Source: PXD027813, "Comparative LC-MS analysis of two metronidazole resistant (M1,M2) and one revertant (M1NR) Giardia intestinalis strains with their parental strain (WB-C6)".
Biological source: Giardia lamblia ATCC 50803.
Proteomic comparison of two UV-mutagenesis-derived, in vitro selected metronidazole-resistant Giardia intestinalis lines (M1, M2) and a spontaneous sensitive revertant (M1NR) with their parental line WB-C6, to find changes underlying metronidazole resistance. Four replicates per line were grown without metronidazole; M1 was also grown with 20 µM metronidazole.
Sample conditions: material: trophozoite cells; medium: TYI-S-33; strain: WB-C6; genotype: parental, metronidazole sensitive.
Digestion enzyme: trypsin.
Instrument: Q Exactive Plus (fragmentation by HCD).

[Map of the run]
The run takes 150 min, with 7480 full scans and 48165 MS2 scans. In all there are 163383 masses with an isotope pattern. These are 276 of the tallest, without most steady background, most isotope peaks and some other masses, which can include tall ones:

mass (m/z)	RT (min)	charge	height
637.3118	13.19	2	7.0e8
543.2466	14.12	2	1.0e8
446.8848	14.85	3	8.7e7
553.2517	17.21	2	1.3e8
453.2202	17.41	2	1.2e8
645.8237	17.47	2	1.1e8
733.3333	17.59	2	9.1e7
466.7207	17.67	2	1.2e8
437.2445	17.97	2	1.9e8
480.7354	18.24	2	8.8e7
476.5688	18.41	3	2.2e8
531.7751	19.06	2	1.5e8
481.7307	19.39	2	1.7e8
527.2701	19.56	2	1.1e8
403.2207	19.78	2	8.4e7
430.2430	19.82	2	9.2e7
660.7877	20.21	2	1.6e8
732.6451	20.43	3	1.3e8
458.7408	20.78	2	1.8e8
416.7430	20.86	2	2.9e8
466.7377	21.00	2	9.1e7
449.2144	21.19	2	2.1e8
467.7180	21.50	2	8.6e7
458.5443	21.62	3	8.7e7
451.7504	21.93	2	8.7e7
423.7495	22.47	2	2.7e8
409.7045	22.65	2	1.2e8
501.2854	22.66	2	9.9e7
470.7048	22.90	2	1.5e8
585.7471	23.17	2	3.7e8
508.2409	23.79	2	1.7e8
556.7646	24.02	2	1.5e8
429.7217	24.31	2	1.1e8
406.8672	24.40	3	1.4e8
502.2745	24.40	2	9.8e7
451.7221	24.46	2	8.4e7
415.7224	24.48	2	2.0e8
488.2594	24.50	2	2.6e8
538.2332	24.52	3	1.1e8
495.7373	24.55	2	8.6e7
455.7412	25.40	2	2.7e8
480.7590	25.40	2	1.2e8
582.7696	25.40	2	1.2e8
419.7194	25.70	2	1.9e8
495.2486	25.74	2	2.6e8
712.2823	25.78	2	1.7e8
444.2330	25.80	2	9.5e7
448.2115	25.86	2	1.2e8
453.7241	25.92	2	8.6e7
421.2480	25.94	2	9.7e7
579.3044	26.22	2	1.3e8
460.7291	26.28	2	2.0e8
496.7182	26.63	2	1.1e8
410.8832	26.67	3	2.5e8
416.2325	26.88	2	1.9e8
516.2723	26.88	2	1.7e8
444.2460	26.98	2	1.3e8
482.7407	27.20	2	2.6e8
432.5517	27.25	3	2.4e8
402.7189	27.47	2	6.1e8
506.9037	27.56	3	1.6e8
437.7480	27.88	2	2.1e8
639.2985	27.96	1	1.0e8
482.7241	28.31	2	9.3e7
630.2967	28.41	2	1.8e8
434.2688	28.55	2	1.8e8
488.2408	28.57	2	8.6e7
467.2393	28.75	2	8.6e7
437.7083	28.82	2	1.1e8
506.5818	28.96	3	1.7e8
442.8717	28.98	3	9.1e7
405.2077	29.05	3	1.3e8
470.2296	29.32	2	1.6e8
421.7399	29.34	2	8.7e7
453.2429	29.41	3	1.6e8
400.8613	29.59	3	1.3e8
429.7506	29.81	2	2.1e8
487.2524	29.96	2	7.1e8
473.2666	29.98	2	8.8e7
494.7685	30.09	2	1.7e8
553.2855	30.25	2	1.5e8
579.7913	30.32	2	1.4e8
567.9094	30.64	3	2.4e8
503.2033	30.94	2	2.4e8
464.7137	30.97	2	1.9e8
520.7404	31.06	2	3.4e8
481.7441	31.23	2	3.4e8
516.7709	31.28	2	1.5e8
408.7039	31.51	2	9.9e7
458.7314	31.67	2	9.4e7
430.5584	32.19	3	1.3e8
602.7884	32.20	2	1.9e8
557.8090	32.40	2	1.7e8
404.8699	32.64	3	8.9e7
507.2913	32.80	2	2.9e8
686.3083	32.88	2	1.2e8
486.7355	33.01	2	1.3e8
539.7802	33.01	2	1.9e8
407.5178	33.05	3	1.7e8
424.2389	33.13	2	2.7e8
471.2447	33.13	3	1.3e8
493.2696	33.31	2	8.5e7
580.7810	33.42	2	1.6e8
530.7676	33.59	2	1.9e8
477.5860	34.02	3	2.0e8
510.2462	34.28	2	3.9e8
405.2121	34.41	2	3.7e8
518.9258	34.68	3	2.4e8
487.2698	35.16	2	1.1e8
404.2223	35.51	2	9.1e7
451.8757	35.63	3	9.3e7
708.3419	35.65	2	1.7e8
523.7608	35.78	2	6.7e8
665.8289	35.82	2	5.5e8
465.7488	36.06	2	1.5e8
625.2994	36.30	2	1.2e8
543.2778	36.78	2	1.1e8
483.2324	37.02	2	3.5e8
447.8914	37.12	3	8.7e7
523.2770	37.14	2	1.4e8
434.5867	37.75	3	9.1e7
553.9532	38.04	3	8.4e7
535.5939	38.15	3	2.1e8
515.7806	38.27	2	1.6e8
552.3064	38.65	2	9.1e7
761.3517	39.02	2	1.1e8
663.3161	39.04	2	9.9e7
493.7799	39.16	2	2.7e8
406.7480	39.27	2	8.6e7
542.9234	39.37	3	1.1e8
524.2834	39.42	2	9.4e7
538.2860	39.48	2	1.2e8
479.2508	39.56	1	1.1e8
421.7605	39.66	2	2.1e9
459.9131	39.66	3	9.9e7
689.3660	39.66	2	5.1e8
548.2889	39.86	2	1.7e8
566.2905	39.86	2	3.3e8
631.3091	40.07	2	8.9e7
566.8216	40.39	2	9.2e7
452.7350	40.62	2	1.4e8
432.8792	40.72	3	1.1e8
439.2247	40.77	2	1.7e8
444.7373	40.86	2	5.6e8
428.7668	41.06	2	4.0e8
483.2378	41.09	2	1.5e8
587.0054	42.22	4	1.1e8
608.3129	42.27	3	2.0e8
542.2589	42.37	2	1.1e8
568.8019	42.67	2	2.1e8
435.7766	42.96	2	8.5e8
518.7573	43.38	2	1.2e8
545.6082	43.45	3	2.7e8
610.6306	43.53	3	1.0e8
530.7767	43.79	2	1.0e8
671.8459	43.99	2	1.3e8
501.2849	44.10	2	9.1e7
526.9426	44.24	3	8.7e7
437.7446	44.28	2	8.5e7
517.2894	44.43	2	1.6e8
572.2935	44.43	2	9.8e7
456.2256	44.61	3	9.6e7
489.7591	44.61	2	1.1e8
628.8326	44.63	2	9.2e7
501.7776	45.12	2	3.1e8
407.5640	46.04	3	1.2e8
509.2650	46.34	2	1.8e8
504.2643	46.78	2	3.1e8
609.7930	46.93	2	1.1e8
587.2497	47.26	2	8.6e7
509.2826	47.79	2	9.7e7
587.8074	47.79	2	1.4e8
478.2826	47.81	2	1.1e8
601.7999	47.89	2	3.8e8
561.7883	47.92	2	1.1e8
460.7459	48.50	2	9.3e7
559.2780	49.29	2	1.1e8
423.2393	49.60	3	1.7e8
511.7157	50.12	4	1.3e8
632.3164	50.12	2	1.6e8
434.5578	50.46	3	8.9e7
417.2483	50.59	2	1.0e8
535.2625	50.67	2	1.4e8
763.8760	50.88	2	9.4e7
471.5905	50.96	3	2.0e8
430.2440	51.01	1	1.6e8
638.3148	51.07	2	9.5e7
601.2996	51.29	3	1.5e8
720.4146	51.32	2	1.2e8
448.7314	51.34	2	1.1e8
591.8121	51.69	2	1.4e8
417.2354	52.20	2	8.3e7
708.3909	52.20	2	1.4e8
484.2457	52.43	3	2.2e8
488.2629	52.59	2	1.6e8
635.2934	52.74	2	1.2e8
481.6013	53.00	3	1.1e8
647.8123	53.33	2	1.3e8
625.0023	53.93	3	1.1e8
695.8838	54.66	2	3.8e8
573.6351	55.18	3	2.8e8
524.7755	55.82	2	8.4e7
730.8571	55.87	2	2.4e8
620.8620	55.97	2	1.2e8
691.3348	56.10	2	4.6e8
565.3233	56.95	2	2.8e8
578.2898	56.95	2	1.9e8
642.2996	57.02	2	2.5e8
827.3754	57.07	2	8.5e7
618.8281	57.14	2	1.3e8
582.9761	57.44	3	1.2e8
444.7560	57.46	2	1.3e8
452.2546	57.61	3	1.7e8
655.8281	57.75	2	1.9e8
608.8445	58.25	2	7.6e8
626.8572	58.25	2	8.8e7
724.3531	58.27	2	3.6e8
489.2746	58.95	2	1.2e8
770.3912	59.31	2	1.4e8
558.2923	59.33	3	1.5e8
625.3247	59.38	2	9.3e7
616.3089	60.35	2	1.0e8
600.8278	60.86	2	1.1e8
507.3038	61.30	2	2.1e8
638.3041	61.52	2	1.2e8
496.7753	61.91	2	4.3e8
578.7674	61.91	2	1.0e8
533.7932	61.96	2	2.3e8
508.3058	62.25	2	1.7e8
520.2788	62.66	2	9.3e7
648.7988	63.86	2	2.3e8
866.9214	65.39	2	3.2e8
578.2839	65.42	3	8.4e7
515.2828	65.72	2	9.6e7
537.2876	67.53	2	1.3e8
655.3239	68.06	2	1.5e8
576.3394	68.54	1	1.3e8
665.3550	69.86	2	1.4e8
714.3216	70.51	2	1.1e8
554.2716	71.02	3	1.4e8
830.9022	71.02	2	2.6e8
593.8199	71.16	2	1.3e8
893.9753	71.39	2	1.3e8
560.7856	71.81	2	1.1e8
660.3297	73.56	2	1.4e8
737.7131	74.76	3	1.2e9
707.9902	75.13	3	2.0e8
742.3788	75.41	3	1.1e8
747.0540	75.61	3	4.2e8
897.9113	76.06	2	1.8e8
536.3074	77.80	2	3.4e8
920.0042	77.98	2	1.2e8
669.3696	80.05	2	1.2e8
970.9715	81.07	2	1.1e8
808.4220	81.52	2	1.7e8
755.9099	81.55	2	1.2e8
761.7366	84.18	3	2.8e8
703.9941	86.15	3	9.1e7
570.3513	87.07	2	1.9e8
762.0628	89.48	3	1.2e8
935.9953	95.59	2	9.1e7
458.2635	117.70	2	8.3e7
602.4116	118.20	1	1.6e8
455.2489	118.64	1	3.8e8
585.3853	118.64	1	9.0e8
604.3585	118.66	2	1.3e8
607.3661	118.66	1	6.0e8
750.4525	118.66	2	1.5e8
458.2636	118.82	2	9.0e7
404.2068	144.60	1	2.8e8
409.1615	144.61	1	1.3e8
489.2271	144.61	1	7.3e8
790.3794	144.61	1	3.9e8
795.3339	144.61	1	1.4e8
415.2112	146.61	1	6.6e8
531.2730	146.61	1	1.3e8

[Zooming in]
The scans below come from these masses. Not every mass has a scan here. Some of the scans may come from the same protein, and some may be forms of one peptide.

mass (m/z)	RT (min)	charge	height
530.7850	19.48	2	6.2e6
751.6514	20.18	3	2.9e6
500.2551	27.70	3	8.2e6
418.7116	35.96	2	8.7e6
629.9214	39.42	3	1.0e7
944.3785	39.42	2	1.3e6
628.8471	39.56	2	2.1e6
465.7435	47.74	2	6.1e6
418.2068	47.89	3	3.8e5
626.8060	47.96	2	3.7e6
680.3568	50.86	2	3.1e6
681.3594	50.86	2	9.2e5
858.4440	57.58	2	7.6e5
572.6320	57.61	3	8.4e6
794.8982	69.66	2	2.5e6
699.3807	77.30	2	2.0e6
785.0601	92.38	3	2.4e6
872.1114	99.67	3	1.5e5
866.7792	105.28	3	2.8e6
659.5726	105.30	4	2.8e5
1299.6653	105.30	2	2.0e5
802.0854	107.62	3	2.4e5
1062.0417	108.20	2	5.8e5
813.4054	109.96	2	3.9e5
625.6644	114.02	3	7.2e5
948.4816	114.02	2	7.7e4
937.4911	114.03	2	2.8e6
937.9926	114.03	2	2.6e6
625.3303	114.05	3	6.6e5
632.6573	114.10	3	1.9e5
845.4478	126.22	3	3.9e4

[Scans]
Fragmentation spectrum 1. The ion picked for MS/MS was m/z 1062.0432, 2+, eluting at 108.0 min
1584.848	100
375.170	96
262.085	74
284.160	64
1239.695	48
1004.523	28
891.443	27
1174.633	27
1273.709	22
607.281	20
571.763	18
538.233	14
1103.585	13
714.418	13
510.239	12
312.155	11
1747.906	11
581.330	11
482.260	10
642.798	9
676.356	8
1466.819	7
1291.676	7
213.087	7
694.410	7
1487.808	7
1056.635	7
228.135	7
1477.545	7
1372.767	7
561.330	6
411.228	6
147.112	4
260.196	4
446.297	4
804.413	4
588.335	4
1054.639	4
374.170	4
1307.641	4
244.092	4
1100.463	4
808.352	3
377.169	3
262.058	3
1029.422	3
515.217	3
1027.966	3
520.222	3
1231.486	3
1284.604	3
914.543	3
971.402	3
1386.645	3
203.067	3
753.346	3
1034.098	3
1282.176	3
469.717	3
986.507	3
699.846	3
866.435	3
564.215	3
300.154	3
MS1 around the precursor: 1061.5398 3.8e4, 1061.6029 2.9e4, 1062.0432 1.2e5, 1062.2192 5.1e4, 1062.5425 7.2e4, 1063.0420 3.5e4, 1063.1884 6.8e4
Peak annotations:
y1	147.112
y2	260.196
y4	446.297
y5	561.330
y6	676.356
y7	804.413
y8	891.443
y9	1004.523
y10	1103.585
y11	1174.633
y12	1273.709
y13	1372.767
y14	1487.808
y15	1584.848
y16	1747.906
b2	262.085
b3	375.170
b4	538.233
y9-H2O	986.507
b4-H2O	520.222
a4	510.239
internal-DS	203.067
internal-PD	213.087
internal-QD	244.092
internal-PDV	312.155
internal-PDVVA	482.260
internal-PDVVAV	581.330
Peptide call: TC(+57.02)LYPDVVAVLSQDDSVLK picked at isotope +1
Est. probability: 99%
From: Ankyrin repeat protein 1 (GL50803_007268, A8B3N5)

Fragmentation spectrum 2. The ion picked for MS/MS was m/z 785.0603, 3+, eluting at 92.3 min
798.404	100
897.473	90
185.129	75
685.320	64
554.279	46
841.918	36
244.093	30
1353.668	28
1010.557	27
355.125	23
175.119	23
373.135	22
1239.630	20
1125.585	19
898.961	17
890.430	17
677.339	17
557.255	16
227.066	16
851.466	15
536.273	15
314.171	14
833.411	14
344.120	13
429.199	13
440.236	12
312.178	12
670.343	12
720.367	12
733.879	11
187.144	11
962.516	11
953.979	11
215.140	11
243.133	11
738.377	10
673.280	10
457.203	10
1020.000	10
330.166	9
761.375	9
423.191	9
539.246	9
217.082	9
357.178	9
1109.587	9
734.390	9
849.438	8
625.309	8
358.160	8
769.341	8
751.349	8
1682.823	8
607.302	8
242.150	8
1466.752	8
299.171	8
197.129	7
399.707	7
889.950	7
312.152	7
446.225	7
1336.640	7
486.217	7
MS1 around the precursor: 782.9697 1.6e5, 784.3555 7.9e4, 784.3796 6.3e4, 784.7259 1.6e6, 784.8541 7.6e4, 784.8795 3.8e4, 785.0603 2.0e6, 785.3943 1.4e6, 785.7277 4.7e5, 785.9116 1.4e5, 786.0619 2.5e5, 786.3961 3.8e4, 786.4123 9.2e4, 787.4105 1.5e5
Peak annotations:
y1	175.119
y2	312.178
y3	440.236
y4	554.279
y5	685.320
y6	798.404
y6(2+)	399.707
y7	897.473
y8	1010.557
y9	1125.585
y10	1239.630
y11	1353.668
y11(2+)	677.339
y12	1466.752
y12(2+)	733.879
y14	1682.823
y14(2+)	841.918
y17(2+)	1020.000
b2	185.129
b3	314.171
b4	429.199
b5	557.255
b6	670.343
y4-H2O	536.273
y11-NH3	1336.640
y14-NH3(2+)	833.411
y15-NH3(2+)	889.950
y16-NH3(2+)	953.979
b5-H2O	539.246
internal-TL-CO	187.144
internal-TL-H2O	197.129
internal-TL	215.140
internal-DT	217.082
internal-QI	242.150
internal-LE	243.133
internal-DQ	244.093
internal-IDT	330.166
internal-NND	344.120
internal-EDQ-H2O	355.125
internal-DQI	357.178
internal-LED	358.160
internal-EDQ	373.135
internal-LNND	457.203
internal-LEDQ	486.217
Peptide call: ALEDQIDTLNNDIVLMNQHR picked at isotope +1
Est. probability: 99%
From: Ankyrin repeat protein 1 (GL50803_007268, A8B3N5)

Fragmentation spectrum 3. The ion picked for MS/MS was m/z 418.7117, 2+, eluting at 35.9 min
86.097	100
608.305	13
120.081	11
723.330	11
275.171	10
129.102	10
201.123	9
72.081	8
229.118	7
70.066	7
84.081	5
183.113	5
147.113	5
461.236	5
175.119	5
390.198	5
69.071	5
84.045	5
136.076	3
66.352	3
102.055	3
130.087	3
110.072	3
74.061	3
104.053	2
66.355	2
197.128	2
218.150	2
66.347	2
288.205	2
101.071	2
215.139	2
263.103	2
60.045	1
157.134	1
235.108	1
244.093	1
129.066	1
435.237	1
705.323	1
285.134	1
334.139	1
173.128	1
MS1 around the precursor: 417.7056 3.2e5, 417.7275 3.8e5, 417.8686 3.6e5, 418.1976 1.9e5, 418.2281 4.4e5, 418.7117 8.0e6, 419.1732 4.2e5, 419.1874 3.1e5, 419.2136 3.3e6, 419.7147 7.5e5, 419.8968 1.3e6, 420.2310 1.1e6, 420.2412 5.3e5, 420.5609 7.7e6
Peak annotations:
y1	147.113
y2	218.150
y3	275.171
y4	390.198
y5	461.236
y6	608.305
y7	723.330
b2	229.118
y1-H2O	129.102
y1-NH3	130.087
y7-H2O	705.323
a2	201.123
internal-GA-CO	101.071
internal-GA	129.066
internal-DF-CO	235.108
internal-ADG	244.093
internal-DF	263.103
internal-DFA	334.139
immonium K-NH3	84.081
immonium L/I	86.097
immonium F	120.081
Peptide call: IDFADGAK
Est. probability: 99%
From: Ankyrin repeat protein 1 (GL50803_007268, A8B3N5)

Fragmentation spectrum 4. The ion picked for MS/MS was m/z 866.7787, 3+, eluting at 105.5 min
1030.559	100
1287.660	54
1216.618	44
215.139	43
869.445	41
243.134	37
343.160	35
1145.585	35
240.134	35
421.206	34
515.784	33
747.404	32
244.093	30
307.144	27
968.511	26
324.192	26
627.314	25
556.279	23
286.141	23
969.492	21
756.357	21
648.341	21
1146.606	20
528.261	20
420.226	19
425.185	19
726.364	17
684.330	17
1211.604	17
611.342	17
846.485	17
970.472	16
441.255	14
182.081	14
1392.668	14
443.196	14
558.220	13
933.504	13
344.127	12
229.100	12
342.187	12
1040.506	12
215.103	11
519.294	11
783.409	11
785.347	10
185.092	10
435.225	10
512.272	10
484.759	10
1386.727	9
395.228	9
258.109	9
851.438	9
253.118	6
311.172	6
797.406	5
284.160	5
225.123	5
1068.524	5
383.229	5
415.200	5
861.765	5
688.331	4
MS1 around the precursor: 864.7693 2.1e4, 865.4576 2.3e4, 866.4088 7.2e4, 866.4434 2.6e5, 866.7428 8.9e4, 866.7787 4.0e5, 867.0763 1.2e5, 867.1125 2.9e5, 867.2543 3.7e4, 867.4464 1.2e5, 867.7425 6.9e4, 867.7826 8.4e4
Peak annotations:
y2	307.144
y3	420.226
y4	519.294
y5	648.341
y6	747.404
y8	933.504
y9	1030.559
y9(2+)	515.784
y10	1145.585
y11	1216.618
y12	1287.660
y13	1386.727
b2	243.134
b5	528.261
b7	756.357
b8	869.445
b9	968.511
b11	1211.604
b2-H2O	225.123
b3-H2O	324.192
b4-H2O	395.228
b8-H2O	851.438
a2	215.139
internal-PS	185.092
internal-VD	215.103
internal-PM	229.100
internal-DQ	244.093
internal-AAD	258.109
internal-PSV	284.160
internal-VAD	286.141
internal-PML	342.187
internal-VDQ	343.160
internal-DPM	344.127
internal-PSVV	383.229
internal-PMLV	441.255
internal-PSVVE	512.272
internal-PMLVD	556.279
internal-PSVVEV	611.342
Peptide call: EIVADPMLVDQVAADPSVVEVIC(+57.02)K picked at isotope +1
Est. probability: 99%
From: Ankyrin repeat protein 1 (GL50803_007268, A8B3N5)

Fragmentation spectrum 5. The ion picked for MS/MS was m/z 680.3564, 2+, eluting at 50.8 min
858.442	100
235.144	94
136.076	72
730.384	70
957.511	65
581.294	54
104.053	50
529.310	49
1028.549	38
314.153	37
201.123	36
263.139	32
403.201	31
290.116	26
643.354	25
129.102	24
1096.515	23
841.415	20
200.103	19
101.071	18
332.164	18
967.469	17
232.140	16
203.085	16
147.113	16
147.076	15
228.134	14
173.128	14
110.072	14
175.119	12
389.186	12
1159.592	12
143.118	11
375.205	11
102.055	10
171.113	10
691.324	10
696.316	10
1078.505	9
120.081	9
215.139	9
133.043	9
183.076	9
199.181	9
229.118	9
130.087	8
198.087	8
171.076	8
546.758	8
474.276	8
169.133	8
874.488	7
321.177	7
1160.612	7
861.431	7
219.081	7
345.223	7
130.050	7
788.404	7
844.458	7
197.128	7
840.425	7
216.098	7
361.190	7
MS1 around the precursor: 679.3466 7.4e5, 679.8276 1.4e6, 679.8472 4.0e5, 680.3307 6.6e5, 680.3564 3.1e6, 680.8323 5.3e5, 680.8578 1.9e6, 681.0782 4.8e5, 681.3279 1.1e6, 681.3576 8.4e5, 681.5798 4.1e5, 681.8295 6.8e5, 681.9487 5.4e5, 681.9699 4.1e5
Peak annotations:
y1	175.119
y2	232.140
y3	345.223
y5	529.310
y6	643.354
y7	730.384
y8	858.442
y9	957.511
y10	1028.549
y11	1159.592
b2	201.123
b3	332.164
b4	403.201
y8-H2O	840.425
y8-NH3	841.415
b3-H2O	314.153
a2	173.128
a4	375.205
internal-AV-CO	143.118
internal-AV	171.113
internal-QS-H2O	198.087
internal-MA	203.085
internal-QS	216.098
internal-SM	219.081
internal-VQ	228.134
internal-SMA	290.116
internal-SMAV	389.186
immonium Q	101.071
immonium M	104.053
Peptide call: LSMAVQSNPSLGR
Est. probability: 99%
From: Ankyrin repeat protein 1 (GL50803_007268, A8B3N5)

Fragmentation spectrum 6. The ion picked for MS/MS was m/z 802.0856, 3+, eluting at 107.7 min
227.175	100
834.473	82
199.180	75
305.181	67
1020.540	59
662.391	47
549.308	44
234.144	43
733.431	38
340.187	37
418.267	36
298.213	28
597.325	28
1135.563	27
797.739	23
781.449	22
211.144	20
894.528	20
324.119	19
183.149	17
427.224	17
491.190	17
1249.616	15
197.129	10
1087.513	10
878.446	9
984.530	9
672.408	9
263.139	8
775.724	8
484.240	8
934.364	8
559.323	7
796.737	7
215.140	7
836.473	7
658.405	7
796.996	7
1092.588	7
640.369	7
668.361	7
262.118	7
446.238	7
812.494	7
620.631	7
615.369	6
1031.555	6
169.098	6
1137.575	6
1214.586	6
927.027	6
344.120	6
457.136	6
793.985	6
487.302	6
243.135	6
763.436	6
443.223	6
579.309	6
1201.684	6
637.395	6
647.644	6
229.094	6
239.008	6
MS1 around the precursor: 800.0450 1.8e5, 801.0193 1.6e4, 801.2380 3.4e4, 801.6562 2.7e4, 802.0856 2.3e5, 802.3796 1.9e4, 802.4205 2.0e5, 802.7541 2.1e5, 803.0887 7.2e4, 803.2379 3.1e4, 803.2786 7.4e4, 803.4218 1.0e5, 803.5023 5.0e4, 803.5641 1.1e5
Peak annotations:
y2	234.144
y3	305.181
y4	418.267
y5	549.308
y6	662.391
y7	733.431
y8	834.473
y10	1020.540
y11	1135.563
y12	1249.616
b2	227.175
b3	298.213
b6	637.395
b8	781.449
b9	894.528
y22-NH3(2+)	1137.575
b8-H2O	763.436
a2	199.180
internal-AP	169.098
internal-PL-CO	183.149
internal-PL	211.144
internal-LE-CO	215.140
internal-NN	229.094
internal-LE	243.135
internal-FN	262.118
internal-PLE	340.187
internal-NND	344.120
internal-PLESG	484.240
internal-FNND	491.190
internal-PLESGI	597.325
Peptide call: LLAPLESGIFNNDGETALMIASK
Est. probability: 99%
From: Ankyrin repeat protein 1 (GL50803_007268, A8B3N5)

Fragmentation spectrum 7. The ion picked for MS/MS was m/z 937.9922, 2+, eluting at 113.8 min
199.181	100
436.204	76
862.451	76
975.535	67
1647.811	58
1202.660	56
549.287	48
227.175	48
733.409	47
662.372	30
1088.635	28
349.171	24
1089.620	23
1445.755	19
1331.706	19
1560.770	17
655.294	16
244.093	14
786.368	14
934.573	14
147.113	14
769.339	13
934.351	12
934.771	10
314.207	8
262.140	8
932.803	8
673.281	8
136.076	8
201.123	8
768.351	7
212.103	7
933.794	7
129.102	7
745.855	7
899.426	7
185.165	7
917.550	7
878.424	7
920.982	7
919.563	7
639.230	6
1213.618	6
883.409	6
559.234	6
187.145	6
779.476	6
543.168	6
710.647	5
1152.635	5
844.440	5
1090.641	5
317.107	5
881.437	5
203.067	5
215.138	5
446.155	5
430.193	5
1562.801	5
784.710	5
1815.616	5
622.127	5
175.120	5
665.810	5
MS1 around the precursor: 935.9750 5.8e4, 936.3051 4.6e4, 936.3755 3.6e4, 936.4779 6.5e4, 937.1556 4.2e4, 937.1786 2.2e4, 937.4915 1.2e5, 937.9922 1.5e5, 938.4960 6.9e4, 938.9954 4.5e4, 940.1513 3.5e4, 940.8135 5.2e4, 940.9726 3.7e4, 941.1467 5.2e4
Peak annotations:
y1	147.113
y2	262.140
y3	349.171
y4	436.204
y5	549.287
y6	662.372
y7	733.409
y8	862.451
y9	975.535
y11	1202.660
y12	1331.706
y13	1445.755
y14	1560.770
y15	1647.811
b2	227.175
b3	314.207
b7	786.368
y1-H2O	129.102
y8-H2O	844.440
b6-NH3	655.294
b7-H2O	768.351
b7-NH3	769.339
b8-H2O	881.437
a2	199.181
internal-LS	201.123
internal-SD	203.067
internal-NE	244.093
internal-SDN	317.107
internal-LSDN	430.193
internal-SDNE	446.155
Peptide call: LLSDNENLLEALLSSDK picked at isotope +1
Est. probability: 99%
From: Ankyrin repeat protein 1 (GL50803_007268, A8B3N5)

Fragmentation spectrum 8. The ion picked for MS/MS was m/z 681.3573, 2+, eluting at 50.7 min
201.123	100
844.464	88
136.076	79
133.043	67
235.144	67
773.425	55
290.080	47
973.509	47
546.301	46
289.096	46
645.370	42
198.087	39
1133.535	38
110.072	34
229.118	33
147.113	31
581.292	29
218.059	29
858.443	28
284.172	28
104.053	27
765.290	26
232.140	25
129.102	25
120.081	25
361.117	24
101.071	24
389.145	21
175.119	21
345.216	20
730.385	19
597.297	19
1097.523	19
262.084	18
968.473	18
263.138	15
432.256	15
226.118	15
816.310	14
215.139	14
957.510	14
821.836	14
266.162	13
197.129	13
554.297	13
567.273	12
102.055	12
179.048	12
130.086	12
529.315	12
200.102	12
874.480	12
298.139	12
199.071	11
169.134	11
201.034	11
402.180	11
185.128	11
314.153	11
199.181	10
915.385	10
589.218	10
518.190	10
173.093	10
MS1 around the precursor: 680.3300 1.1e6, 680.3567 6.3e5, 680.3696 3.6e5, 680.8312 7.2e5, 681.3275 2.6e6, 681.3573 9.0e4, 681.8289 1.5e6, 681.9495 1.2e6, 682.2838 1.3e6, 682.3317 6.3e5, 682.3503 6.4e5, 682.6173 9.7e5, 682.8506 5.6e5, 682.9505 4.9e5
Peak annotations:
y1	175.119
y2	232.140
y4	432.256
y7	730.385
y8	858.443
y9	957.510
b2	201.123
b3-H2O	314.153
immonium Q	101.071
immonium M	104.053
Peptide call: LSMAVQSNPSLGR picked at isotope +2
Est. probability: 99%
From: Ankyrin repeat protein 1 (GL50803_007268, A8B3N5)

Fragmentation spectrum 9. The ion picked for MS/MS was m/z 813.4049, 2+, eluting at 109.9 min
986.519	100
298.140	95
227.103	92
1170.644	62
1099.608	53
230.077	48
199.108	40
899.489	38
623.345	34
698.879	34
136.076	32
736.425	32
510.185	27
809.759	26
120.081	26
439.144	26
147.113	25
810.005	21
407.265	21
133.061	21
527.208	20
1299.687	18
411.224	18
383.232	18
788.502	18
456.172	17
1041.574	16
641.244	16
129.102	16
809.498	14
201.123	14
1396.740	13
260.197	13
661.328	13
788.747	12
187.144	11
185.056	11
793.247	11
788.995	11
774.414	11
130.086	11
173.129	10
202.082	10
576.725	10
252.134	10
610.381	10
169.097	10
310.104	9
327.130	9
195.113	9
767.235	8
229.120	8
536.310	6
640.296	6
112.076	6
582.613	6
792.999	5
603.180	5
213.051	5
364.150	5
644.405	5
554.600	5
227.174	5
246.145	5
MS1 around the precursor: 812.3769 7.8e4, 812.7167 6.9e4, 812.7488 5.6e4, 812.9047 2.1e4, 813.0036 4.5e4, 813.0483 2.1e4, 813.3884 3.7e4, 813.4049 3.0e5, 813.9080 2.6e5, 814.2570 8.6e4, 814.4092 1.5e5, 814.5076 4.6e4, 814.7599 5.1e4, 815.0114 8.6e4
Peak annotations:
y1	147.113
y2	260.197
y3	407.265
y4	536.310
y5	623.345
y6	736.425
y7	899.489
y8	986.519
y9	1099.608
y10	1170.644
y11	1299.687
y12	1396.740
y12(2+)	698.879
b2	230.077
b3	327.130
b4	456.172
b5	527.208
b6	640.296
y1-H2O	129.102
y1-NH3	130.086
b2-NH3	213.051
b3-NH3	310.104
b4-NH3	439.144
b5-NH3	510.185
a2	202.082
internal-LS-CO	173.129
internal-PE-CO	199.108
internal-LS	201.123
internal-PE	227.103
internal-PEA	298.140
internal-SEF	364.150
internal-PEAL	411.224
immonium F	120.081
immonium Y	136.076
Peptide call: DNPEALSYLSEFIK
Est. probability: 99%
From: Ankyrin repeat protein 1 (GL50803_007268, A8B3N5)

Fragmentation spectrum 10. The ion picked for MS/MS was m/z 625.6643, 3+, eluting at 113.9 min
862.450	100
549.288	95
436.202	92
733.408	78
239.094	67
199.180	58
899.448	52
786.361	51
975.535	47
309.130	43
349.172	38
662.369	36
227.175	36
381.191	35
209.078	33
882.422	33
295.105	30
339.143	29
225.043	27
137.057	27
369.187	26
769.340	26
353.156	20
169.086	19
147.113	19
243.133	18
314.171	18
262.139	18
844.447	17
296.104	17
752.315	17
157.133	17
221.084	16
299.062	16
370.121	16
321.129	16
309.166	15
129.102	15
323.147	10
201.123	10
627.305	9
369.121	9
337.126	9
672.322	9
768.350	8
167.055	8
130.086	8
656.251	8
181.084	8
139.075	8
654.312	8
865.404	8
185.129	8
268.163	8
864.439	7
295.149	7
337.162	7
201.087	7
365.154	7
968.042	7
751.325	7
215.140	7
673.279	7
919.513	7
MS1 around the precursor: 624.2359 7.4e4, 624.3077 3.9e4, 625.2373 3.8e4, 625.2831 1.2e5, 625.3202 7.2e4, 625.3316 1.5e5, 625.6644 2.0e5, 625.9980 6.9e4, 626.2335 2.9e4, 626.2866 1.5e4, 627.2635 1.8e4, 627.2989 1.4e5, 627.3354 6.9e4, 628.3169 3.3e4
Peak annotations:
y1	147.113
y2	262.139
y3	349.172
y4	436.202
y5	549.288
y6	662.369
y7	733.408
y8	862.450
y9	975.535
b2	227.175
b6	672.322
b7	786.361
b8	899.448
y1-H2O	129.102
y1-NH3	130.086
y8-H2O	844.447
b6-H2O	654.312
b7-H2O	768.350
b7-NH3	769.340
b8-NH3	882.422
a2	199.180
internal-AL-CO	157.133
internal-AL	185.129
internal-EA	201.087
internal-LS	201.123
internal-LE-CO	215.140
internal-LE	243.133
internal-LEA	314.171
Peptide call: LLSDNENLLEALLSSDK picked at isotope +1
Est. probability: 99%
From: Ankyrin repeat protein 1 (GL50803_007268, A8B3N5)

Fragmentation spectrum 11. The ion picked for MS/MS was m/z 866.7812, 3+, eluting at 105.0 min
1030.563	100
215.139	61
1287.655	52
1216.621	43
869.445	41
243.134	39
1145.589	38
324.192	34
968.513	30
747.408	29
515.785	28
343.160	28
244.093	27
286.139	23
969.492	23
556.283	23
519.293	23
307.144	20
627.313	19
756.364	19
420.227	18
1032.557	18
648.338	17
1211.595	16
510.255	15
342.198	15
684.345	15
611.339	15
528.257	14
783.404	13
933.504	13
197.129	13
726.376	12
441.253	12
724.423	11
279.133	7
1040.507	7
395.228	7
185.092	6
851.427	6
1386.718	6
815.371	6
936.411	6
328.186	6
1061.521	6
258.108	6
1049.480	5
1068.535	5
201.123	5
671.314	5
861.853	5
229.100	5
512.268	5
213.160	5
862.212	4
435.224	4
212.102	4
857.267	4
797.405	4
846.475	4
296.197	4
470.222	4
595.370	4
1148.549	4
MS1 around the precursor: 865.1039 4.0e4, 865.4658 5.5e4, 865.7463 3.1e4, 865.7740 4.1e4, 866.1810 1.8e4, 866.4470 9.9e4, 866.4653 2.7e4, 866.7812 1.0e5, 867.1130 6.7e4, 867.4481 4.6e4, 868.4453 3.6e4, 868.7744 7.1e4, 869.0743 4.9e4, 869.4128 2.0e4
Peak annotations:
y2	307.144
y3	420.227
y4	519.293
y5	648.338
y6	747.408
y7	846.475
y8	933.504
y9	1030.563
y9(2+)	515.785
y10	1145.589
y11	1216.621
y12	1287.655
y13	1386.718
b2	243.134
b3	342.198
b7	756.364
b8	869.445
b9	968.513
b11	1211.595
b3-H2O	324.192
b4-H2O	395.228
b5-H2O	510.255
b8-H2O	851.427
a2	215.139
internal-PS	185.092
internal-IV	213.160
internal-PM	229.100
internal-DQ	244.093
internal-AAD	258.108
internal-VAD	286.139
internal-LVD	328.186
internal-VDQ	343.160
internal-PMLV	441.253
internal-PSVVE	512.268
internal-PMLVD	556.283
internal-PSVVEV	611.339
Peptide call: EIVADPMLVDQVAADPSVVEVIC(+57.02)K picked at isotope +1
Est. probability: 99%
From: Ankyrin repeat protein 1 (GL50803_007268, A8B3N5)

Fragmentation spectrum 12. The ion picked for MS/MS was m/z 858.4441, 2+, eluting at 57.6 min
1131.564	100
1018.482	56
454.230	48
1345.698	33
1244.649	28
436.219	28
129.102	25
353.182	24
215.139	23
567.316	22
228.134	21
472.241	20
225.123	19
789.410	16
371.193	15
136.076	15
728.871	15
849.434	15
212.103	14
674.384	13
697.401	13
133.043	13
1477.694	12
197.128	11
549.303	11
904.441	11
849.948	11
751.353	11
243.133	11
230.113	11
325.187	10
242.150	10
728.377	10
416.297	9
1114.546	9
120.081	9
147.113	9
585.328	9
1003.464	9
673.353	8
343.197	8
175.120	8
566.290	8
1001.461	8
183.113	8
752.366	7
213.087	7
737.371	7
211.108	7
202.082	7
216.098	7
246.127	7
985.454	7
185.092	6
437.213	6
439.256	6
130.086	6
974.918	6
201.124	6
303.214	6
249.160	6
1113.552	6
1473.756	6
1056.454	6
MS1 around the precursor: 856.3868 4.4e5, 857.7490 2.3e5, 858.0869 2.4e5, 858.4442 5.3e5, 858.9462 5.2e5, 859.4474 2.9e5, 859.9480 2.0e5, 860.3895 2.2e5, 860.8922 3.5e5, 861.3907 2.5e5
Peak annotations:
y1	147.113
y2	303.214
y3	416.297
y5	674.384
y6	789.410
y7	904.441
y8	1018.482
y9	1131.564
y9(2+)	566.290
y10	1244.649
y11	1345.698
y11(2+)	673.353
y12	1473.756
b2	243.133
b3	371.193
b4	472.241
b5	585.328
y1-H2O	129.102
y1-NH3	130.086
y8-NH3	1001.461
y9-H2O	1113.552
y9-NH3	1114.546
y12-H2O(2+)	728.377
y12-NH3(2+)	728.871
b2-H2O	225.123
b3-H2O	353.182
b4-H2O	454.230
b5-H2O	567.316
a2	215.139
a3	343.197
prec-H2O(2+)	849.434
internal-QT-H2O	212.103
internal-IN	228.134
internal-QT	230.113
internal-LQ	242.150
Peptide call: ELQTIINDDEELRK
Est. probability: 99%
From: Ankyrin repeat protein 1 (GL50803_007268, A8B3N5)

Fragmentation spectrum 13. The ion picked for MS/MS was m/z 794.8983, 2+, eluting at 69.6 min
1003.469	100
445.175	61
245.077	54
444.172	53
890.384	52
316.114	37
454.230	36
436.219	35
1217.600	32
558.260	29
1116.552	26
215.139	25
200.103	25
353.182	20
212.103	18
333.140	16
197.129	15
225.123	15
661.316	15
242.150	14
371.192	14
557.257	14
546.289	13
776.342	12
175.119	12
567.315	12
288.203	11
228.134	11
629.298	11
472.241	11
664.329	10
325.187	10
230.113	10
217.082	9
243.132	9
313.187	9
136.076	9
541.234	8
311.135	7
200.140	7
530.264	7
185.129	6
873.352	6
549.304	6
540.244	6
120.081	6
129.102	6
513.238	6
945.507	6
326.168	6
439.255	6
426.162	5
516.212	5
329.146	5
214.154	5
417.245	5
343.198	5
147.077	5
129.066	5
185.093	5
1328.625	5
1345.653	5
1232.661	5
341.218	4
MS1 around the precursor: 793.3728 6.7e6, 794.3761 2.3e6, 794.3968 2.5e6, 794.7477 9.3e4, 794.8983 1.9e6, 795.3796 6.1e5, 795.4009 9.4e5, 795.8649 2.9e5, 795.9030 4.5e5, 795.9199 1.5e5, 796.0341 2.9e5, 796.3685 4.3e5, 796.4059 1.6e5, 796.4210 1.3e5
Peak annotations:
y1	175.119
y2	288.203
y3	417.245
y4	546.289
y5	661.316
y6	776.342
y7	890.384
y8	1003.469
y9	1116.552
y10	1217.600
y11	1345.653
b2	243.132
b3	371.192
b4	472.241
y7-NH3	873.352
y11-NH3	1328.625
y11-H2O(2+)	664.329
b2-H2O	225.123
b3-H2O	353.182
b4-H2O	454.230
b5-H2O	567.315
a2	215.139
a3	343.198
internal-IN-CO	200.140
internal-QT-H2O	212.103
internal-LQ-CO	214.154
internal-DE-CO	217.082
internal-IN	228.134
internal-QT	230.113
internal-LQ	242.150
internal-DE	245.077
internal-IIN	341.218
Peptide call: ELQTIINDDEELR picked at isotope +1
Est. probability: 99%
From: Ankyrin repeat protein 1 (GL50803_007268, A8B3N5)

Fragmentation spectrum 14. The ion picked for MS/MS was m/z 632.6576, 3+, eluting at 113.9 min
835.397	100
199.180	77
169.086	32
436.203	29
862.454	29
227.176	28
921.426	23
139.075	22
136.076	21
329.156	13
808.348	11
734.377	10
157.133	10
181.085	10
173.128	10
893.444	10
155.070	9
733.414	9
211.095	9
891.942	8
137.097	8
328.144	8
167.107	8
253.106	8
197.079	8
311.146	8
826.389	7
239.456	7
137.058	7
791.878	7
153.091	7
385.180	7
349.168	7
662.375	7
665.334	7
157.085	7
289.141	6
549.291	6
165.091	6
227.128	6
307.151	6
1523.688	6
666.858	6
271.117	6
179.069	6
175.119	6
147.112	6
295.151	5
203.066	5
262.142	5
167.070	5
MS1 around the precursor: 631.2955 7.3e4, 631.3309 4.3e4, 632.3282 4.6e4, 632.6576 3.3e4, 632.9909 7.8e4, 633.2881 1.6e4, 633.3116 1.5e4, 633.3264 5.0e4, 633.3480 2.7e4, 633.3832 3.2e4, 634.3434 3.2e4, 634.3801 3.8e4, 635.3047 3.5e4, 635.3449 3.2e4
Peak annotations:
y1	147.112
y2	262.142
y3	349.168
y4	436.203
y5	549.291
y6	662.375
y7	733.414
y8	862.454
y13(2+)	734.377
y14(2+)	791.878
y15(2+)	835.397
y16(2+)	891.942
b2	227.176
b7	808.348
b8	921.426
y15-H2O(2+)	826.389
a2	199.180
internal-SD	203.066
Peptide call: LLSDNENLLEALLSSDK plus a sodium ion in place of a proton (+21.982 Da), site not determined
Est. probability: 90%
From: Ankyrin repeat protein 1 (GL50803_007268, A8B3N5)

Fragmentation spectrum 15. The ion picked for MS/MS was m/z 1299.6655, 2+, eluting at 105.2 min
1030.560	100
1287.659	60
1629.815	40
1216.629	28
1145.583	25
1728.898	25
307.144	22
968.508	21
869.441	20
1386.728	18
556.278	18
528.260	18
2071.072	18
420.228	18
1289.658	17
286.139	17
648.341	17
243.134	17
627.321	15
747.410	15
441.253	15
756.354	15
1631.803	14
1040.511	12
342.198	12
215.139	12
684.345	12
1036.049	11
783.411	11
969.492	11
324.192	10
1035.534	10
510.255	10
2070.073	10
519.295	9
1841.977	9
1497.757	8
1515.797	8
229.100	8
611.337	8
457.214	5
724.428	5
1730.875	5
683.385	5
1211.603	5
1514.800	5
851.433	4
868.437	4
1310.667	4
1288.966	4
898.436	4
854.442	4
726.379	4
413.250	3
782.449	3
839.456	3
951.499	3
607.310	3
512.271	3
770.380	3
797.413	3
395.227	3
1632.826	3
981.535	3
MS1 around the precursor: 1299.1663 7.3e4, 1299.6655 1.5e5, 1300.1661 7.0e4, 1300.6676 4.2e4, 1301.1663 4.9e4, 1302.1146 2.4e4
Peak annotations:
y2	307.144
y3	420.228
y4	519.295
y5	648.341
y6	747.410
y9	1030.560
y10	1145.583
y11	1216.629
y12	1287.659
y13	1386.728
y14	1514.800
y15	1629.815
y16	1728.898
y17	1841.977
y19	2070.073
y19(2+)	1035.534
b2	243.134
b3	342.198
b5	528.260
b7	756.354
b8	869.441
b9	968.508
b11	1211.603
b12	1310.667
y14-NH3	1497.757
b3-H2O	324.192
b4-H2O	395.227
b5-H2O	510.255
b6-H2O	607.310
b8-H2O	851.433
a2	215.139
internal-PM	229.100
internal-VAD	286.139
internal-PMLV	441.253
internal-DPML	457.214
internal-PSVVE	512.271
internal-PMLVD	556.278
internal-PSVVEV	611.337
y14+i	1515.797
y19+i	2071.072
Peptide call: EIVADPMLVDQVAADPSVVEVIC(+57.02)K picked at isotope +1
Est. probability: 99%
From: Ankyrin repeat protein 1 (GL50803_007268, A8B3N5)

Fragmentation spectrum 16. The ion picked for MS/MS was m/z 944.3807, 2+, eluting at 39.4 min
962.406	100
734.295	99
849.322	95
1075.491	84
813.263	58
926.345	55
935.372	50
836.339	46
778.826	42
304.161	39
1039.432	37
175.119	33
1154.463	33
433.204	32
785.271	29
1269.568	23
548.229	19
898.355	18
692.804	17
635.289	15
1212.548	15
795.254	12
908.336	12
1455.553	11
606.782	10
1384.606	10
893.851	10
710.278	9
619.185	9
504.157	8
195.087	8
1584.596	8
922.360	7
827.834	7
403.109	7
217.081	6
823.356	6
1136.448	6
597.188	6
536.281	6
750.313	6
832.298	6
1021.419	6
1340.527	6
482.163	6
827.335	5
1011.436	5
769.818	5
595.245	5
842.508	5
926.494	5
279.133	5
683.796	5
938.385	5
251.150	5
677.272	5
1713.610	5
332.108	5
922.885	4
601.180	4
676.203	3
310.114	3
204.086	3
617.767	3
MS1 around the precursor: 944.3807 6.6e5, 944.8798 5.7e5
Peak annotations:
y1	175.119
y2	304.161
y3	433.204
y4	548.229
y5	677.272
y6	734.295
y7	849.322
y8	962.406
y9	1075.491
y10	1212.548
y10(2+)	606.782
y11	1269.568
y11(2+)	635.289
y12	1384.606
y12(2+)	692.804
y13(2+)	750.313
y14(2+)	778.826
y15(2+)	836.339
y16(2+)	893.851
b2	217.081
b3	332.108
b5	504.157
b6	619.185
b7	676.203
b8	813.263
b9	926.345
b10	1039.432
b11	1154.463
b13	1340.527
b14	1455.553
b15	1584.596
y7-NH3	832.298
y12-H2O(2+)	683.796
y14-H2O(2+)	769.818
y15-H2O(2+)	827.335
y15-NH3(2+)	827.834
b6-H2O	601.180
b8-H2O	795.254
b9-H2O	908.336
b10-H2O	1021.419
b11-H2O	1136.448
a8	785.271
a9	898.355
a10	1011.436
prec-H2O(2+)	935.372
internal-GH	195.087
internal-HL	251.150
internal-DGH	310.114
internal-DDGD	403.109
Peptide call: TDDGDDGHLIDGEDEER
Est. probability: 99%
From: Ankyrin repeat protein 1 (GL50803_007268, A8B3N5)

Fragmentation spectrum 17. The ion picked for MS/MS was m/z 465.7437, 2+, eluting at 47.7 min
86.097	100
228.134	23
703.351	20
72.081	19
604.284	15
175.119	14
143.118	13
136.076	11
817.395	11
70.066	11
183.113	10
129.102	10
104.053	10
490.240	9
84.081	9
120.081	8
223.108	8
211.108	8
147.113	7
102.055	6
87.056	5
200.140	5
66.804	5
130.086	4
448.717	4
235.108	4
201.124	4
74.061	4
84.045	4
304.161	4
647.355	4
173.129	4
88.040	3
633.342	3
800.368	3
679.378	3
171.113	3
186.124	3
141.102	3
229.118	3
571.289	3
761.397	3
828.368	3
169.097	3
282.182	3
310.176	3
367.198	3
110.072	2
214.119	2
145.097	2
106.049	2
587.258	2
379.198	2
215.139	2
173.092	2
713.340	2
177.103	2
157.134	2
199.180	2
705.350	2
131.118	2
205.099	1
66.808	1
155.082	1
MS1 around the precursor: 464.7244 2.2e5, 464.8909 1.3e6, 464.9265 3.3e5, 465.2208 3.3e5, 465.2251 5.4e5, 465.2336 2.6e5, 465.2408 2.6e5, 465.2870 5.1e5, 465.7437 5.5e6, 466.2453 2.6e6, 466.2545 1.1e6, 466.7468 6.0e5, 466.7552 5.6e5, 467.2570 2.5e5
Peak annotations:
y1	175.119
y2	304.161
y3	490.240
y4	604.284
y5	703.351
y6	817.395
b2	228.134
y4-NH3	587.258
y6-NH3	800.368
b2-NH3	211.108
b3-NH3	310.176
a2	200.140
internal-NV-CO	186.124
internal-NV	214.119
immonium V	72.081
immonium E-H2O	84.045
immonium L/I	86.097
immonium N	87.056
immonium E	102.055
Peptide call: LNVNWER
Est. probability: 99%
From: Ankyrin repeat protein 1 (GL50803_007268, A8B3N5)

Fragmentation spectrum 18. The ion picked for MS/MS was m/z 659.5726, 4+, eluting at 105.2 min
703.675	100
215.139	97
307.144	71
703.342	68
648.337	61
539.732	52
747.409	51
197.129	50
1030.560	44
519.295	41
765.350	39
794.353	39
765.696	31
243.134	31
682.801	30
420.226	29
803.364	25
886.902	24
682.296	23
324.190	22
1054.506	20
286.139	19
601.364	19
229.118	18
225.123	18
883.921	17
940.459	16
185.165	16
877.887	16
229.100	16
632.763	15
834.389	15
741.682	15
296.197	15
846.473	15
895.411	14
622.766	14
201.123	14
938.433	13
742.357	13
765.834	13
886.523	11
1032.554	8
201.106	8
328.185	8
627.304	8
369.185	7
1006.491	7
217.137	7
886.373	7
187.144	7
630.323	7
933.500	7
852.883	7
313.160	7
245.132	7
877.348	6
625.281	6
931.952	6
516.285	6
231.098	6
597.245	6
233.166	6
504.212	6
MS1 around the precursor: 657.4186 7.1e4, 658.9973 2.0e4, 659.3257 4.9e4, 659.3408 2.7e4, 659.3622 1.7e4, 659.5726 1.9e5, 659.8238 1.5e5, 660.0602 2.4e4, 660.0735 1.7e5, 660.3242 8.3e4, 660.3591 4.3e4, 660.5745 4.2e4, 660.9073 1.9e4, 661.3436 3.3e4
Peak annotations:
y2	307.144
y3	420.226
y4	519.295
y5	648.337
y6	747.409
y7	846.473
y8	933.500
y9	1030.560
y15(2+)	834.389
y16(2+)	883.921
y17(2+)	940.459
y19(2+)	1054.506
b2	243.134
y5-H2O	630.323
y17-NH3(2+)	931.952
b2-H2O	225.123
b3-H2O	324.190
a2	215.139
internal-VAD	286.139
internal-VVE	328.185
Peptide call: EIVADPMLVDQVAADPSVVEVIC(+57.02)K, carrying a calcium ion in place of two protons (+37.947 Da) at an undetermined site
Est. probability: 90%
From: Ankyrin repeat protein 1 (GL50803_007268, A8B3N5)

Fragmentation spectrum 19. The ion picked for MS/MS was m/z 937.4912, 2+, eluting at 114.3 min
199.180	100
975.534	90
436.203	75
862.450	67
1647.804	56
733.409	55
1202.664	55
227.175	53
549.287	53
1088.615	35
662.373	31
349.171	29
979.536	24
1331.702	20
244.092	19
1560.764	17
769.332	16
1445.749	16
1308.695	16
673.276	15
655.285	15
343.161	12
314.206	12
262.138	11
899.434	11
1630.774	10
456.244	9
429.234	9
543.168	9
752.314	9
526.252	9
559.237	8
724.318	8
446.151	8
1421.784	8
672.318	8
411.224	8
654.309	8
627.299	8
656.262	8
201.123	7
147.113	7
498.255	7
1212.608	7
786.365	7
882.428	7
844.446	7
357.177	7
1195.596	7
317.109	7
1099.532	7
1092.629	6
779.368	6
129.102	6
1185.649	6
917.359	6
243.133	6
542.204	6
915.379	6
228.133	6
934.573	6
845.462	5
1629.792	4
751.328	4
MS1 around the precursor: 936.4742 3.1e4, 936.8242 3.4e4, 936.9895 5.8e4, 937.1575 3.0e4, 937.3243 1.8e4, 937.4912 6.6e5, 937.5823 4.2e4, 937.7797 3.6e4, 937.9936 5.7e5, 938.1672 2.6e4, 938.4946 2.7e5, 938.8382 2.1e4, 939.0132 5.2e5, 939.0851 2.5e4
Against scan 14, the neutral mass is about 21.98 Da lighter. Recurring here: scan 14's y1, y2, y3, y4, y5, y6, y7 and y8. Shifted by that mass: scan 14's b7 to 786.365.
Peak annotations:
y1	147.113
y2	262.138
y3	349.171
y4	436.203
y5	549.287
y6	662.373
y7	733.409
y8	862.450
y9	975.534
y10	1088.615
y11	1202.664
y12	1331.702
y13	1445.749
y14	1560.764
y15	1647.804
b2	227.175
b3	314.206
b4	429.234
b6	672.318
b7	786.365
b11	1212.608
y1-H2O	129.102
y8-H2O	844.446
y15-H2O	1629.792
y15-NH3	1630.774
b4-H2O	411.224
b5-NH3	526.252
b6-H2O	654.309
b7-NH3	769.332
a2	199.180
internal-LS	201.123
internal-NL	228.133
internal-LE	243.133
internal-NE	244.092
internal-SDN	317.109
internal-ENL	357.177
internal-SDNE	446.151
Peptide call: LLSDNENLLEALLSSDK
Est. probability: 99%
From: Ankyrin repeat protein 1 (GL50803_007268, A8B3N5)

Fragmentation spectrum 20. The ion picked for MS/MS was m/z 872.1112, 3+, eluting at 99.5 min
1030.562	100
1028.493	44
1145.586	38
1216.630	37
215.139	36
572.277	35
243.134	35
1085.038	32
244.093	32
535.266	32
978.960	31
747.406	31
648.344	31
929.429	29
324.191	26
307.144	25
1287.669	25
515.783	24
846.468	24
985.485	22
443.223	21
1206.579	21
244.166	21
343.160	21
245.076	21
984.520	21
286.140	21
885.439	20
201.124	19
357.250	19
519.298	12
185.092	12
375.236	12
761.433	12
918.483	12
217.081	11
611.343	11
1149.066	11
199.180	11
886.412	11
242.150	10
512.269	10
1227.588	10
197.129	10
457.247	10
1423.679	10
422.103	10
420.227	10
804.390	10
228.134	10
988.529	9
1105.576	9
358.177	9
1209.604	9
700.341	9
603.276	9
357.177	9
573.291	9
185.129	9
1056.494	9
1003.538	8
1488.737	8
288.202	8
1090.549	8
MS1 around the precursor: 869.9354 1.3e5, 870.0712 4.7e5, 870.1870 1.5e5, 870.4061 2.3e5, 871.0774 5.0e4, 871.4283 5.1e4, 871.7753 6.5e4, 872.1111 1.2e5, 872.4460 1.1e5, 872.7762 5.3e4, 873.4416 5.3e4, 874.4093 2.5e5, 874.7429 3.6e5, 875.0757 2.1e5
Peak annotations:
y2	307.144
y3	420.227
y4	519.298
y5	648.344
y6	747.406
y7	846.468
y9	1030.562
y9(2+)	515.783
y10	1145.586
y10(2+)	573.291
y11	1216.630
y12	1287.669
b2	243.134
b8	885.439
b9	984.520
b11	1227.588
b3-H2O	324.191
b11-H2O	1209.604
a2	215.139
internal-PS	185.092
internal-QV	228.134
internal-VAA	242.150
internal-DQ	244.093
internal-VAD	286.140
internal-VDQ	343.160
internal-VAAD	357.177
internal-PM(+15.99)LV	457.247
internal-PSVVE	512.269
internal-PM(+15.99)LVD	572.277
internal-PSVVEV	611.343
Peptide call: EIVADPM(+15.99)LVDQVAADPSVVEVIC(+57.02)K picked at isotope +1
Est. probability: 99%
From: Ankyrin repeat protein 1 (GL50803_007268, A8B3N5)

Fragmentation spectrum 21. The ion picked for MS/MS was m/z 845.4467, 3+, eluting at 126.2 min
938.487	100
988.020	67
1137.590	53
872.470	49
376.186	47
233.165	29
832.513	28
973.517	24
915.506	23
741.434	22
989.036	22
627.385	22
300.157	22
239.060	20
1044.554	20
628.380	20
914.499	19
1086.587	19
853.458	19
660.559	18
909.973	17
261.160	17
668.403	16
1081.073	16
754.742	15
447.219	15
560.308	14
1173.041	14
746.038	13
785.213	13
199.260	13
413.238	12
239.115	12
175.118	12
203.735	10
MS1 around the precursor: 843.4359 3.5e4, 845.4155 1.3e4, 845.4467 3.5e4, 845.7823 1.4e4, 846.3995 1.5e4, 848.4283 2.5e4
Peak annotations:
y1	175.118
y5	627.385
y6	741.434
y7	872.470
y8	973.517
y9	1086.587
y16(2+)	909.973
y17(2+)	938.487
y18(2+)	988.020
y19(2+)	1044.554
y21(2+)	1137.590
b2	261.160
b3	376.186
b4	447.219
b5	560.308
a2	233.165
internal-DAL	300.157
Peptide call: LFDALVGNPELVSALTMNPELLR, carrying a sodium ion in place of a proton (+21.982 Da) at an undetermined site
Est. probability: 90%
From: Ankyrin repeat protein 1 (GL50803_007268, A8B3N5)

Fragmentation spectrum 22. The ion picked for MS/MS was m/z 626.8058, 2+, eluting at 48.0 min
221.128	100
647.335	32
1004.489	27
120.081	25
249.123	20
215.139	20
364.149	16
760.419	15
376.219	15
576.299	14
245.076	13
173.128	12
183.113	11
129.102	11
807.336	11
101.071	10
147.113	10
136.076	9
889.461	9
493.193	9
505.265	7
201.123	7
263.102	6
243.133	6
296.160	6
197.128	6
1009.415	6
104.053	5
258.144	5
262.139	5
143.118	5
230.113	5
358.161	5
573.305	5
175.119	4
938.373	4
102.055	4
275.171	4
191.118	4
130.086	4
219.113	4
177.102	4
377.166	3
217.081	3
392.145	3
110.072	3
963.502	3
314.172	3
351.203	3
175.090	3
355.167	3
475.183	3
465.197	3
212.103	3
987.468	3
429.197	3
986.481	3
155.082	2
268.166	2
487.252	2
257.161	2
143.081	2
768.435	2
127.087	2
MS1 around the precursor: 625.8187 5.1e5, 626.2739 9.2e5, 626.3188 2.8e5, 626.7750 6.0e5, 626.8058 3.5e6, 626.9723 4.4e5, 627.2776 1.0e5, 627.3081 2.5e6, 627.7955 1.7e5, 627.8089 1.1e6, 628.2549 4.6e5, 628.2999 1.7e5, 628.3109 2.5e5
Peak annotations:
y1	147.113
y2	275.171
y3	376.219
y4	505.265
y5	576.299
y6	647.335
y7	760.419
y8	889.461
y9	1004.489
b2	249.123
b3	364.149
b4	493.193
y1-H2O	129.102
y1-NH3	130.086
y2-H2O	257.161
y2-NH3	258.144
y4-H2O	487.252
y9-H2O	986.481
y9-NH3	987.468
b4-H2O	475.183
a2	221.128
a4	465.197
internal-AA	143.081
internal-TQ-H2O	212.103
internal-EI-CO	215.139
internal-DE-CO	217.081
internal-TQ	230.113
internal-EI	243.133
internal-DE	245.076
internal-FD	263.102
internal-EIA-H2O	296.160
internal-EIA	314.172
internal-DEI	358.161
internal-FDE	392.145
internal-DEIA	429.197
immonium Q	101.071
immonium E	102.055
immonium F	120.081
Peptide call: TFDEIAAETQK
Est. probability: 99%
From: Ankyrin repeat protein 1 (GL50803_007268, A8B3N5)

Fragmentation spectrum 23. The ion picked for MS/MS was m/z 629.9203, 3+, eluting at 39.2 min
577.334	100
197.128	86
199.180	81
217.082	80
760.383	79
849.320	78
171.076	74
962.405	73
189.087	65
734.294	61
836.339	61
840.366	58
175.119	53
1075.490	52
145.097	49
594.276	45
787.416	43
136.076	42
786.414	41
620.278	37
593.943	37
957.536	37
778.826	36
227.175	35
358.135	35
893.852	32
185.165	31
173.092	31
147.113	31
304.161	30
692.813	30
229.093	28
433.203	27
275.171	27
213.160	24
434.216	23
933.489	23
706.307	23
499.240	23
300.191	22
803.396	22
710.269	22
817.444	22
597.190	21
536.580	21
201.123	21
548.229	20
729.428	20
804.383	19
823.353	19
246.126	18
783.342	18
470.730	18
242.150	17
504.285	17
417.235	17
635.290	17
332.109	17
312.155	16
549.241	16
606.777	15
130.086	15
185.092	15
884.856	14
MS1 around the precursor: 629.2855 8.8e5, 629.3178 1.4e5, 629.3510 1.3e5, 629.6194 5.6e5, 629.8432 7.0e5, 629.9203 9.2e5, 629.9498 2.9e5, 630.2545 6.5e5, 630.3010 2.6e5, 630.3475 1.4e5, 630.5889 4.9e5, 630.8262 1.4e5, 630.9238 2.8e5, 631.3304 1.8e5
The same neutral mass as scan 16, at another charge and at about the same time. The peaks in common include that scan's y7, y8, y9, y10(2+), y11(2+), y14(2+), y15(2+) and y16(2+).
Peak annotations:
y1	175.119
y2	304.161
y3	433.203
y4	548.229
y6	734.294
y7	849.320
y8	962.405
y9	1075.490
y10(2+)	606.777
y11(2+)	635.290
y14(2+)	778.826
y15(2+)	836.339
y16(2+)	893.852
b2	217.082
b3	332.109
a2	189.087
Peptide call: TDDGDDGHLIDGEDEER
Est. probability: 99%
From: Ankyrin repeat protein 1 (GL50803_007268, A8B3N5)

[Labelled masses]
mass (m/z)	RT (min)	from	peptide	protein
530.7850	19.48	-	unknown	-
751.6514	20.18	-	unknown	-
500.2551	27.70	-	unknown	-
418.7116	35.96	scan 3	IDFADGAK	Ankyrin repeat protein 1 (A8B3N5)
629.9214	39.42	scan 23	TDDGDDGHLIDGEDEER	Ankyrin repeat protein 1 (A8B3N5)
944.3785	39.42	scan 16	TDDGDDGHLIDGEDEER	Ankyrin repeat protein 1 (A8B3N5)
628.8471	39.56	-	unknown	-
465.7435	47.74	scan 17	LNVNWER	Ankyrin repeat protein 1 (A8B3N5)
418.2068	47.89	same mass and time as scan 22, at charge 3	TFDEIAAETQK	Ankyrin repeat protein 1 (A8B3N5)
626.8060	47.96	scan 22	TFDEIAAETQK	Ankyrin repeat protein 1 (A8B3N5)
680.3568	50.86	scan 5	LSMAVQSNPSLGR	Ankyrin repeat protein 1 (A8B3N5)
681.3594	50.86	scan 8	LSMAVQSNPSLGR picked at isotope +2	Ankyrin repeat protein 1 (A8B3N5)
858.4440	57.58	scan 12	ELQTIINDDEELRK	Ankyrin repeat protein 1 (A8B3N5)
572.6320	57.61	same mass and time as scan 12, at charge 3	ELQTIINDDEELRK	Ankyrin repeat protein 1 (A8B3N5)
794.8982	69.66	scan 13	ELQTIINDDEELR picked at isotope +1	Ankyrin repeat protein 1 (A8B3N5)
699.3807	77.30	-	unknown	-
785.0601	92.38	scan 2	ALEDQIDTLNNDIVLMNQHR picked at isotope +1	Ankyrin repeat protein 1 (A8B3N5)
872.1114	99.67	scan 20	EIVADPM(+15.99)LVDQVAADPSVVEVIC(+57.02)K picked at isotope +1	Ankyrin repeat protein 1 (A8B3N5)
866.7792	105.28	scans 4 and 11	EIVADPMLVDQVAADPSVVEVIC(+57.02)K picked at isotope +1	Ankyrin repeat protein 1 (A8B3N5)
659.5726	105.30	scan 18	EIVADPMLVDQVAADPSVVEVIC(+57.02)K and a calcium ion in place of two protons (+37.947 Da), position not fixed by the fragments	Ankyrin repeat protein 1 (A8B3N5)
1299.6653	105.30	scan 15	EIVADPMLVDQVAADPSVVEVIC(+57.02)K picked at isotope +1	Ankyrin repeat protein 1 (A8B3N5)
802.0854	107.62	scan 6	LLAPLESGIFNNDGETALMIASK	Ankyrin repeat protein 1 (A8B3N5)
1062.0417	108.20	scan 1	TC(+57.02)LYPDVVAVLSQDDSVLK picked at isotope +1	Ankyrin repeat protein 1 (A8B3N5)
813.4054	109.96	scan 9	DNPEALSYLSEFIK	Ankyrin repeat protein 1 (A8B3N5)
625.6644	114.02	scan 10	LLSDNENLLEALLSSDK picked at isotope +1	Ankyrin repeat protein 1 (A8B3N5)
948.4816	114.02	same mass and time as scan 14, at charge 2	LLSDNENLLEALLSSDK and a sodium ion in place of a proton (+21.982 Da), position not fixed by the fragments	Ankyrin repeat protein 1 (A8B3N5)
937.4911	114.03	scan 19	LLSDNENLLEALLSSDK	Ankyrin repeat protein 1 (A8B3N5)
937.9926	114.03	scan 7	LLSDNENLLEALLSSDK picked at isotope +1	Ankyrin repeat protein 1 (A8B3N5)
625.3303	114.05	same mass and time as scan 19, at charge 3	LLSDNENLLEALLSSDK	Ankyrin repeat protein 1 (A8B3N5)
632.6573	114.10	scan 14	LLSDNENLLEALLSSDK plus a sodium ion in place of a proton (+21.982 Da), site not determined	Ankyrin repeat protein 1 (A8B3N5)
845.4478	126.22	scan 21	LFDALVGNPELVSALTMNPELLR and a sodium ion in place of a proton (+21.982 Da), position not fixed by the fragments	Ankyrin repeat protein 1 (A8B3N5)

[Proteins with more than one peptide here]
- Scans 1, 2, 3, 4, 5, 6, 7, 8, 9, 10, 11, 12, 13, 14, 15, 16, 17, 18, 19, 20, 21, 22 and 23: 14 peptides of Ankyrin repeat protein 1 (GL50803_007268, A8B3N5). These scans cover residues 52-82, 169-182, 256-275, 365-375, 515-535, 585-601, 647-699 and 701-743 of its 1156 residues.